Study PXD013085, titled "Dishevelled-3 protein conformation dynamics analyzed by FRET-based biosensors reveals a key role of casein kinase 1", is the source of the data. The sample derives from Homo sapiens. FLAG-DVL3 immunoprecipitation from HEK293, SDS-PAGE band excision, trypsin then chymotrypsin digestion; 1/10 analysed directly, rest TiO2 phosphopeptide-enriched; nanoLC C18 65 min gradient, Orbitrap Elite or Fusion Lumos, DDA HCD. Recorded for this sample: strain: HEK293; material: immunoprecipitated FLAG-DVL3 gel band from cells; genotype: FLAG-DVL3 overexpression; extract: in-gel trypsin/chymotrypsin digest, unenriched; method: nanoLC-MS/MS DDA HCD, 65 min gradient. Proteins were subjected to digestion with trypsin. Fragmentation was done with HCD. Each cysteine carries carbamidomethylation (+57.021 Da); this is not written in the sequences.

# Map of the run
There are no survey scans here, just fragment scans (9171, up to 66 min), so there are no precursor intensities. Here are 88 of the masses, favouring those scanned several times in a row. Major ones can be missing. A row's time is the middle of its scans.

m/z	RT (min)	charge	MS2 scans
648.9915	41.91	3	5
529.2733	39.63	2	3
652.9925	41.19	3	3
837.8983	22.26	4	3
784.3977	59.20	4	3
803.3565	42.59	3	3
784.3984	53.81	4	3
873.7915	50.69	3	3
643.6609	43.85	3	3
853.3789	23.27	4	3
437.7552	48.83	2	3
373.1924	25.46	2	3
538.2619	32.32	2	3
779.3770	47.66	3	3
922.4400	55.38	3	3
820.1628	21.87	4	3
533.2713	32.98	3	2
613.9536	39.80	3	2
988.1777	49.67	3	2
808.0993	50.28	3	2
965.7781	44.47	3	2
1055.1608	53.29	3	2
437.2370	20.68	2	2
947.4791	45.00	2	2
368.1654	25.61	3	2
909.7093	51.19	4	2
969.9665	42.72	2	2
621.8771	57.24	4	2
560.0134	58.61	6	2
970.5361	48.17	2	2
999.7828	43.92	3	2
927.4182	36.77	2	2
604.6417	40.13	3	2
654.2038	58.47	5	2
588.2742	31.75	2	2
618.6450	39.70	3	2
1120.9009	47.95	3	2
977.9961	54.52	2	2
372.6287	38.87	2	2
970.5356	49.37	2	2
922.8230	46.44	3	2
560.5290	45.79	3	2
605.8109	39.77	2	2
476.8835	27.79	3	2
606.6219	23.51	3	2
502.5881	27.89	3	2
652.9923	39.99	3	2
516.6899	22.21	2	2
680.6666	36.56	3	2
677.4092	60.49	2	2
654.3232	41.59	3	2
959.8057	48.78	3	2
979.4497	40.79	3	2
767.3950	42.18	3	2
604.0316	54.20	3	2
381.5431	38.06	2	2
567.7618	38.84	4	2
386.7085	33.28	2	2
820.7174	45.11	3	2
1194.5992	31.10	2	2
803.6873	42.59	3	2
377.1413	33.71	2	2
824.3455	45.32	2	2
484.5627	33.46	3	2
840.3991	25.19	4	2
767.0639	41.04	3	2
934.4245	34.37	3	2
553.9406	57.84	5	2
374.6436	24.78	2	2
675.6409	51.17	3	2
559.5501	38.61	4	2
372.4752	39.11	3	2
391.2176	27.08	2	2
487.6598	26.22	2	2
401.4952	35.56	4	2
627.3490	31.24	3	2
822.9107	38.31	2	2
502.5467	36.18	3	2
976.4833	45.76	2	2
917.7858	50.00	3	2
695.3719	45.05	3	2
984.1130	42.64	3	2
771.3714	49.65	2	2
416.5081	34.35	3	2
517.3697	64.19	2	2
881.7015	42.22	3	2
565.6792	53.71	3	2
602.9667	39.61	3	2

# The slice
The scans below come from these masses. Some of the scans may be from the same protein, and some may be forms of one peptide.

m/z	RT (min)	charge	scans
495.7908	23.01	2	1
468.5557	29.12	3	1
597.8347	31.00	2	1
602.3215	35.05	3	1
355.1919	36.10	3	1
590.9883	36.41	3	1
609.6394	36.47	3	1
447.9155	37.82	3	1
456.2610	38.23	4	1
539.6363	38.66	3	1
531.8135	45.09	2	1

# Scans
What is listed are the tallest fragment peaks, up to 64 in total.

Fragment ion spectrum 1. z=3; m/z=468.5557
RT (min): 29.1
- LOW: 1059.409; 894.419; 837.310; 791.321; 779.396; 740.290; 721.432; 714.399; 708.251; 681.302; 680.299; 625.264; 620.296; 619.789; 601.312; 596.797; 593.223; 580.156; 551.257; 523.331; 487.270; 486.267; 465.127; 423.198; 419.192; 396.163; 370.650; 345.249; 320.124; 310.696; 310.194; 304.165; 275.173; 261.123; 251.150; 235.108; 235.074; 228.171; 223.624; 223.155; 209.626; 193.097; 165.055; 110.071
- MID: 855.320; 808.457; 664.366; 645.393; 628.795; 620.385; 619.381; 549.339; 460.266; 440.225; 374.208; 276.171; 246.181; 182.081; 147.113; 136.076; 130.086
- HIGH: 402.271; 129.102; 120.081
Proposed sequence: FKSM[Oxidation]DDDFGVVK (prob. 0.99)
Peak annotations: 120.081: F immonium; 129.102: y(1)-H2O; 130.086: y(1)-NH3; 147.113: y(1); 228.171: y(2)-H2O; 235.074: SM[Oxidation] internal; 246.181: y(2); 275.173: y(5) 2+; 276.171: b(2); 304.165: FGV internal; 320.124: DFG internal; 345.249: y(3); 370.650: b(6) 2+; 402.271: y(4); 419.192: DFGV internal; 465.127: SM[Oxidation]DD internal; 549.339: y(5); 596.797: y(11)-CH4SO 2+; 619.789: y(11)-H2O 2+; 620.296: y(11)-H2O 2+ 13C; 625.264: b(5); 628.795: y(11) 2+; 664.366: y(6); 740.290: b(6); 779.396: y(7); 791.321: b(7)-CH4SO; 837.310: b(7)-H2O; 855.320: b(7); 894.419: y(8); 1059.409: b(9)

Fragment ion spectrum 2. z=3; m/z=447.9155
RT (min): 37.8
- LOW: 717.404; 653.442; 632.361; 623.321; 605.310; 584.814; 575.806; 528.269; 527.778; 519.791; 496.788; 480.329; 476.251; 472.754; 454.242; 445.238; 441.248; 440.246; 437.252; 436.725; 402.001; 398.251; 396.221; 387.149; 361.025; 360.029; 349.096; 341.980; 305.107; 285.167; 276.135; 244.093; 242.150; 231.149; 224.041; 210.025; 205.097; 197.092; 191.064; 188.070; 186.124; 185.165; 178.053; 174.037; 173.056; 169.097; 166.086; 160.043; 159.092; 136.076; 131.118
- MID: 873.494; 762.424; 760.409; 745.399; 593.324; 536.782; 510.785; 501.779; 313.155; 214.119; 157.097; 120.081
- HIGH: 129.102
Proposed sequence: GVLQRPSYKFF (prob. 0.99)
Peak annotations: 120.081: F immonium; 129.102: a(2); 136.076: Y immonium; 157.097: b(2); 166.086: y(1); 242.150: LQ internal; 285.167: QR internal; 313.155: y(2); 398.251: LQR internal; 441.248: y(3); 472.754: y(7) 2+; 476.251: PSYK internal; 527.778: y(8)-H2O 2+; 528.269: y(8)-NH3 2+; 536.782: y(8) 2+; 584.814: y(9)-NH3 2+; 593.324: y(9) 2+; 623.321: PSYKF internal

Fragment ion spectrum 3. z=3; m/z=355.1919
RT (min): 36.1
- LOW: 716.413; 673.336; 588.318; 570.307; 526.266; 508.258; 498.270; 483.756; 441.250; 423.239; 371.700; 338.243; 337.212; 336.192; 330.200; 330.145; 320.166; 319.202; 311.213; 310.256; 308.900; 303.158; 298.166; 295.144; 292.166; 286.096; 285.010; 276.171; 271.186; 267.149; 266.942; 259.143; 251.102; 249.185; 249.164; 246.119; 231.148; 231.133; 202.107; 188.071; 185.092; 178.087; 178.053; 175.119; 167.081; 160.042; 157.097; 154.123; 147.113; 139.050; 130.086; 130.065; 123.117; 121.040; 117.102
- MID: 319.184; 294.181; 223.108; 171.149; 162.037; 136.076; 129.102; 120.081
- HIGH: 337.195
Proposed sequence: PSYKFFFK (prob. 0.99)
Peak annotations: 120.081: F immonium; 129.102: y(1)-H2O; 130.086: y(1)-NH3; 136.076: Y immonium; 147.113: y(1); 157.097: a(2); 167.081: b(2)-H2O; 185.092: b(2); 276.171: y(2)-H2O; 294.181: y(2); 303.158: b(5)-H2O 2+; 330.145: b(3)-H2O; 423.239: y(3)-H2O; 441.250: y(3); 483.756: y(7) 2+; 526.266: SYKF internal; 570.307: y(4)-H2O; 588.318: y(4); 716.413: y(5)

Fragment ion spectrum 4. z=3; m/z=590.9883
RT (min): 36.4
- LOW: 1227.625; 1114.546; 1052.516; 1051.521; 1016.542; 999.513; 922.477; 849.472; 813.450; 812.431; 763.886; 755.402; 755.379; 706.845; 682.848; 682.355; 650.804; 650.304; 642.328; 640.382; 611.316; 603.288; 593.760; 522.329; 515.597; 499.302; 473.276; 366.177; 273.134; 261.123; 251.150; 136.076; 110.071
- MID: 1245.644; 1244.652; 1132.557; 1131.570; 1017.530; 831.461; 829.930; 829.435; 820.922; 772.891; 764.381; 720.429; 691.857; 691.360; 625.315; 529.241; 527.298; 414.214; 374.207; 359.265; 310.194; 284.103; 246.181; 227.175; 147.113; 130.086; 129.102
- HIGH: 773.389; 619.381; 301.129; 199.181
Proposed sequence: IIYHLDGQE[Dehydrated]TPYLVK (prob. 0.85) or none of these (prob. 0.15)
Peak annotations: 110.071: H immonium; 129.102: y(1)-H2O; 130.086: y(1)-NH3; 136.076: Y immonium; 147.113: y(1); 199.181: a(2); 227.175: b(2); 246.181: y(2); 251.150: HL internal; 261.123: PY internal; 273.134: YH-CO internal; 301.129: YH internal; 310.194: y(5) 2+; 359.265: y(3); 366.177: HLD internal; 374.207: PYL internal; 414.214: IYH internal; 473.276: PYLV internal; 499.302: a(4); 515.597: y(13) 3+; 522.329: y(4); 527.298: b(4); 529.241: YHLD internal; 619.381: y(5); 625.315: b(11) 2+; 640.382: b(5); 682.355: y(12)-H2O 2+; 682.848: y(12)-NH3 2+; 691.360: y(12) 2+; 691.857: y(12) 2+ 13C; 706.845: b(12) 2+; 720.429: y(6); 755.402: b(6); 763.886: y(13)-H2O 2+; 764.381: y(13)-NH3 2+; 772.891: y(13) 2+; 773.389: y(13) 2+ 13C; 812.431: b(7); 813.450: y(7)-H2O; 820.922: y(14)-NH3 2+; 829.435: y(14) 2+; 829.930: y(14) 2+ 13C; 831.461: y(7); 922.477: b(8)-H2O; 999.513: y(9)-NH3; 1016.542: y(9); 1051.521: b(9); 1052.516: b(9) 13C; 1114.546: y(10)-NH3; 1131.570: y(10); 1227.625: y(11)-NH3; 1244.652: y(11)

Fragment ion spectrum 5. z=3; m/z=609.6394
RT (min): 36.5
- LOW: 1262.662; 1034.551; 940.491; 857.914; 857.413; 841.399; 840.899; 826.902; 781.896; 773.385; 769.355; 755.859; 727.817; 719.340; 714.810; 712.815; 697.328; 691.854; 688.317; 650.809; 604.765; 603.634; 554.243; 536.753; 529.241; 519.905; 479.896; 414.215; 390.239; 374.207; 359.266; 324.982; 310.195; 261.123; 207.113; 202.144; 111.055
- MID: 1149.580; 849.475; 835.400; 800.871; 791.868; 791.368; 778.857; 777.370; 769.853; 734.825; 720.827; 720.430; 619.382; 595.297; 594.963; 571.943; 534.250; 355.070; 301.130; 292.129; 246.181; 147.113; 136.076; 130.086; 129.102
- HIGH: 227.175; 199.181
Against scan 4, this peptide measures about 55.95 Da heavier. Shared peaks include that scan's b(2), y(1), y(2), y(3), y(5), y(5) 2+ and y(6). Moved by the same mass, divided by the ion's charge: scan 4's b(12) 2+ to 734.825, y(12) 2+ to 719.340, y(13) 2+ to 800.871, y(13) 3+ to 534.250, y(14) 2+ to 857.413.
Proposed sequence: IIYHLDGQETPYLVK with a calcium ion in place of two protons (+37.947 Da); the site is not settled (prob. 0.90)
Peak annotations: 129.102: y(1)-H2O; 130.086: y(1)-NH3; 136.076: Y immonium; 147.113: y(1); 199.181: a(2); 227.175: b(2); 246.181: y(2); 261.123: PY internal; 301.130: YH internal; 310.195: y(5) 2+; 359.266: y(3); 374.207: PYL internal; 390.239: b(3); 414.215: IYH internal; 479.896: y(12) 3+; 534.250: y(13) 3+; 554.243: b(9) 2+; 571.943: y(14) 3+; 603.634: precursor-H2O 3+; 604.765: b(10) 2+; 619.382: y(5); 650.809: y(11) 2+; 719.340: y(12) 2+; 720.430: y(6); 734.825: b(12) 2+; 791.368: b(13) 2+; 791.868: y(13)-H2O 2+; 800.871: y(13) 2+; 840.899: b(14) 2+; 841.399: b(14) 2+ 13C; 849.475: y(7); 857.413: y(14) 2+; 857.914: y(14) 2+ 13C; 1034.551: y(9)

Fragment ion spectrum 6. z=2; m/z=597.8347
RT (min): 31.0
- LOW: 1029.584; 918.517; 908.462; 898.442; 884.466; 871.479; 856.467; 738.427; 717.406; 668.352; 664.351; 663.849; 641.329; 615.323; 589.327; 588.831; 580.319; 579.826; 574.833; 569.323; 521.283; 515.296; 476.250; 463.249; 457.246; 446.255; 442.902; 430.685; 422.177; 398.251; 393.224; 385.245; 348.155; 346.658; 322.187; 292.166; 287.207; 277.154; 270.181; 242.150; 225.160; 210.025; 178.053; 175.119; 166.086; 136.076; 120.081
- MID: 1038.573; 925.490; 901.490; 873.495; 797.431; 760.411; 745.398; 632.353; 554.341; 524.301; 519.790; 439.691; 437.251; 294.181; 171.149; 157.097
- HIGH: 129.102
Compared with scan 2, the neutral mass is about 147.07 Da lighter. Recurring here: that scan's b(2) and y(1). Moved by the same mass, divided by the ion's charge: scan 2's y(3) to 294.181 (y(2) here), y(8) 2+ to 463.249 (y(7) 2+ here), y(9) 2+ to 519.790 (y(8) 2+ here).
Proposed sequence: GVLQRPSYKF (prob. 0.99)
Peak annotations: 120.081: F immonium; 129.102: a(2); 136.076: Y immonium; 157.097: b(2); 166.086: y(1); 242.150: LQ internal; 270.181: b(3); 277.154: y(2)-NH3; 292.166: YK internal; 294.181: y(2); 348.155: PSY internal; 398.251: LQR internal; 457.246: y(3); 463.249: y(7) 2+; 476.250: PSYK internal; 515.296: b(9) 2+; 519.790: y(8) 2+; 554.341: b(5); 569.323: y(9) 2+; 588.831: precursor-H2O 2+; 589.327: precursor-NH3 2+; 641.329: y(5); 738.427: b(7); 797.431: y(6); 873.495: a(8); 884.466: b(8)-NH3; 901.490: b(8); 908.462: y(7)-NH3; 925.490: y(7); 1029.584: b(9); 1038.573: y(8)

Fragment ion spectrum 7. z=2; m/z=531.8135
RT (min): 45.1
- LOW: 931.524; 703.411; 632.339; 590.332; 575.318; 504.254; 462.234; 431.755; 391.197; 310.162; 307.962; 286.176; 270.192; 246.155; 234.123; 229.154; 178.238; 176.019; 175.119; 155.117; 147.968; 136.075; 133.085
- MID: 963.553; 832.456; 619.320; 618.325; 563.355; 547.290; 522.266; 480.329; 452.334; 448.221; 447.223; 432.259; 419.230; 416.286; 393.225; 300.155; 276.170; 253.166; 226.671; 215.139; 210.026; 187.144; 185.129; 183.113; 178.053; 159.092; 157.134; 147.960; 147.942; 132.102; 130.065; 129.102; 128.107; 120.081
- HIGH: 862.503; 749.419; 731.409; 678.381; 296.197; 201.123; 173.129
Proposed sequence: VTLADFKGVL (prob. 0.99)
Peak annotations: 120.081: F immonium; 132.102: y(1); 157.134: LA-CO internal; 173.129: a(2); 183.113: b(2)-H2O; 185.129: LA internal; 187.144: TL-CO internal; 201.123: b(2); 215.139: TL internal; 276.170: FK internal; 286.176: TLA internal; 296.197: b(3)-H2O; 300.155: LAD internal; 391.197: DFK internal; 416.286: y(4); 431.755: y(8) 2+; 432.259: FKGV internal; 447.223: LADF internal; 448.221: DFKG internal; 462.234: ADFK internal; 563.355: y(5); 678.381: y(6); 731.409: y(7)-H2O; 749.419: y(7); 832.456: b(8); 862.503: y(8); 931.524: b(9); 963.553: y(9)

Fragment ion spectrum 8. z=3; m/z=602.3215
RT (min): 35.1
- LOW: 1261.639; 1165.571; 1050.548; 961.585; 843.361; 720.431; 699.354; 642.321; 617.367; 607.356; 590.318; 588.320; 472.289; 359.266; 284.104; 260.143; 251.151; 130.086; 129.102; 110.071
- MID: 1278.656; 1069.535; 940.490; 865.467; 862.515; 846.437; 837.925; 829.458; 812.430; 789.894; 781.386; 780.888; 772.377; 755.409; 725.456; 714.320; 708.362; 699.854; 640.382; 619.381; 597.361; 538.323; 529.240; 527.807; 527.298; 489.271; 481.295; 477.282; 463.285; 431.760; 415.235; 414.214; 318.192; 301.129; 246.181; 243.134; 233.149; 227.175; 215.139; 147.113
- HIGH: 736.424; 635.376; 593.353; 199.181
Relative to scan 5, this peptide measures about 21.95 Da lighter. Recurring here: scan 5's b(2), y(1), y(2) and y(3). Shifted by that mass, divided by the ion's charge: scan 5's y(12) 2+ to 708.362, y(13) 2+ to 789.894, y(14) 2+ to 846.437.
Proposed sequence: IIYHLDGQETP[Oxidation]YLVK (prob. 0.65) or none of these (prob. 0.35)
Peak annotations: 110.071: H immonium; 129.102: y(1)-H2O; 130.086: y(1)-NH3; 147.113: y(1); 199.181: a(2); 227.175: b(2); 246.181: y(2); 251.151: HL internal; 301.129: YH internal; 318.192: y(5) 2+; 359.266: y(3); 414.214: IYH internal; 489.271: P[Oxidation]YLV internal; 527.298: b(4); 529.240: YHLD internal; 635.376: y(5); 640.382: b(5); 642.321: b(11) 2+; 699.354: y(12)-H2O 2+; 699.854: y(12)-NH3 2+; 708.362: y(12) 2+; 736.424: y(6); 755.409: b(6); 780.888: y(13)-H2O 2+; 781.386: y(13)-NH3 2+; 789.894: y(13) 2+; 812.430: b(7); 837.925: y(14)-NH3 2+; 846.437: y(14) 2+; 865.467: y(7); 940.490: b(8); 1050.548: y(9); 1069.535: b(9); 1165.571: y(10); 1261.639: y(11)-NH3; 1278.656: y(11)

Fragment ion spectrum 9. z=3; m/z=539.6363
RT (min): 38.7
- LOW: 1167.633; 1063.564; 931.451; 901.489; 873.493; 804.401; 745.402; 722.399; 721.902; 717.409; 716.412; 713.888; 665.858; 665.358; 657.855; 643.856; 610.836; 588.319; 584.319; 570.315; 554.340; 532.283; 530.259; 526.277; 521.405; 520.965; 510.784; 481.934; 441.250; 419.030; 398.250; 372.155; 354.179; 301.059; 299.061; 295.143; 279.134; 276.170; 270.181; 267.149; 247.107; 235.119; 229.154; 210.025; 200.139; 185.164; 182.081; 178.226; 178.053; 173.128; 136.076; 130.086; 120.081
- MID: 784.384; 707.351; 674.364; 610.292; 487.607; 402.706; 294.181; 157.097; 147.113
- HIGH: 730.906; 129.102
Compared with scan 2, the neutral mass is about 275.16 Da heavier. Recurring here: that scan's b(2). Shifted by that mass, divided by the ion's charge: that scan's y(1) to 441.250 (y(3) here), y(2) to 588.319 (y(4) here), y(3) to 716.412 (y(5) here), y(8) 2+ to 674.364 (y(10) 2+ here), y(9) 2+ to 730.906 (y(11) 2+ here).
Proposed sequence: GVLQRPSYKFFFK (prob. 0.99)
Peak annotations: 120.081: F immonium; 129.102: a(2); 130.086: y(1)-NH3; 136.076: Y immonium; 147.113: y(1); 157.097: b(2); 267.149: FF-CO internal; 270.181: b(3); 276.170: y(2)-H2O; 294.181: y(2); 295.143: FF internal; 398.250: LQR internal; 441.250: y(3); 487.607: y(11) 3+; 532.283: y(8) 2+; 554.340: b(5); 588.319: y(4); 665.358: y(10)-H2O 2+; 665.858: y(10)-NH3 2+; 674.364: y(10) 2+; 716.412: y(5); 721.902: y(11)-H2O 2+; 722.399: y(11)-NH3 2+; 730.906: y(11) 2+; 873.493: a(8); 901.489: b(8); 1063.564: y(8)

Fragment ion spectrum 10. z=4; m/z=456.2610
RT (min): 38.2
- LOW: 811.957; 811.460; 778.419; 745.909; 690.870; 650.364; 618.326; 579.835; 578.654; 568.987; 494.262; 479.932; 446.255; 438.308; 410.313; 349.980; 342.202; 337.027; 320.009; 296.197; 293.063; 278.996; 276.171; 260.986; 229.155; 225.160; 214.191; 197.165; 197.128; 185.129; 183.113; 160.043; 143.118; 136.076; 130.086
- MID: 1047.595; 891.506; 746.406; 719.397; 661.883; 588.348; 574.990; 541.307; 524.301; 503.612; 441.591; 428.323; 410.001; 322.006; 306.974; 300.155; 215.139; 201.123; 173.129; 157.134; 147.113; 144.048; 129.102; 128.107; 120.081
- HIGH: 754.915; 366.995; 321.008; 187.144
Relative to scan 7, this peptide measures about 759.40 Da heavier. Recurring here: scan 7's b(2). Shifted by that mass, divided by the ion's charge: that scan's y(1) to 891.506 (y(7) here), y(8) 2+ to 811.460 (y(14) 2+ here).
Proposed sequence: VTLADFKGVLQRPSYK (prob. 0.99)
Peak annotations: 120.081: F immonium; 129.102: y(1)-H2O; 130.086: y(1)-NH3; 136.076: Y immonium; 147.113: y(1); 157.134: LA-CO internal; 173.129: a(2); 183.113: b(2)-H2O; 185.129: LA internal; 187.144: TL-CO internal; 197.128: TL-H2O internal; 201.123: b(2); 215.139: TL internal; 276.171: FK internal; 296.197: b(3)-H2O; 300.155: LAD internal; 441.591: y(11) 3+; 446.255: y(7) 2+; 479.932: y(12) 3+; 494.262: y(4); 503.612: y(13) 3+; 524.301: y(9) 2+; 541.307: y(14) 3+; 574.990: y(15) 3+; 579.835: y(10)-NH3 2+; 588.348: y(10) 2+; 650.364: y(5); 661.883: y(11) 2+; 719.397: y(12) 2+; 745.909: y(13)-H2O 2+; 746.406: y(13)-NH3 2+; 754.915: y(13) 2+; 778.419: y(6); 811.460: y(14) 2+; 811.957: y(14) 2+ 13C; 891.506: y(7); 1047.595: y(9)

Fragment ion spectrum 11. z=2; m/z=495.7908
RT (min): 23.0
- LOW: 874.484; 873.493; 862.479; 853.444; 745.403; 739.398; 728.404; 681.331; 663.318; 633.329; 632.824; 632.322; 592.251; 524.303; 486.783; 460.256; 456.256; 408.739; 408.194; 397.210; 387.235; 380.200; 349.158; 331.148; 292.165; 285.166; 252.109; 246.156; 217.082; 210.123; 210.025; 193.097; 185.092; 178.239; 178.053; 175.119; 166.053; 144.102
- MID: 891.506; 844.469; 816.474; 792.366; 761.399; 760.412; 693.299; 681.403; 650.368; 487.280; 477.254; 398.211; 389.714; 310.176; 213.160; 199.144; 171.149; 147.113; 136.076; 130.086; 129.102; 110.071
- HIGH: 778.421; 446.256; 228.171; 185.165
Relative to scan 10, this peptide measures about 831.45 Da lighter. Shared peaks include that scan's y(1), y(5), y(6), y(7) and y(7) 2+.
Proposed sequence: VLQRPSYK (prob. 0.99)
Peak annotations: 129.102: y(1)-H2O; 130.086: y(1)-NH3; 136.076: Y immonium; 147.113: y(1); 185.092: PS internal; 185.165: a(2); 213.160: b(2); 285.166: QR internal; 292.165: y(2)-H2O; 310.176: y(2); 389.714: y(6) 2+; 397.210: y(3); 446.256: y(7) 2+; 486.783: precursor-H2O 2+; 487.280: precursor-NH3 2+; 633.329: y(5)-NH3; 650.368: y(5); 681.403: b(6); 760.412: y(6)-H2O; 761.399: y(6)-NH3; 778.421: y(6); 816.474: a(7); 844.469: b(7); 873.493: y(7)-H2O; 874.484: y(7)-NH3; 891.506: y(7)

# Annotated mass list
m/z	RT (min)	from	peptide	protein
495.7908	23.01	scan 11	VLQRPSYK	DVL3
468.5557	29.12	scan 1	FKSM[Oxidation]DDDFGVVK	DVL3
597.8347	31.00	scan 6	GVLQRPSYKF	DVL3
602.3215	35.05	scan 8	IIYHLDGQETP[Oxidation]YLVK (uncertain)	DVL3, if the peptide is right
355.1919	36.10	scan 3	PSYKFFFK	DVL3
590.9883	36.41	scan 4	IIYHLDGQE[Dehydrated]TPYLVK	DVL3
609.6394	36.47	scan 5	IIYHLDGQETPYLVK + a calcium ion in place of two protons (+37.947 Da) (site open)	DVL3
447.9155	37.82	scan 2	GVLQRPSYKFF	DVL3
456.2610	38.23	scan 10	VTLADFKGVLQRPSYK	DVL3
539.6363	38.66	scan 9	GVLQRPSYKFFFK	DVL3
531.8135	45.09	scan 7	VTLADFKGVL	DVL3

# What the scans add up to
- Scans 1, 2, 3, 4, 5, 6, 7, 9, 10 and 11: 9 peptides of Segment polarity protein dishevelled homolog DVL-3 (DVL3, Q92997). These scans cover residues 6-20 and 28-57 of its 716 residues. Scan 8 may belong here too.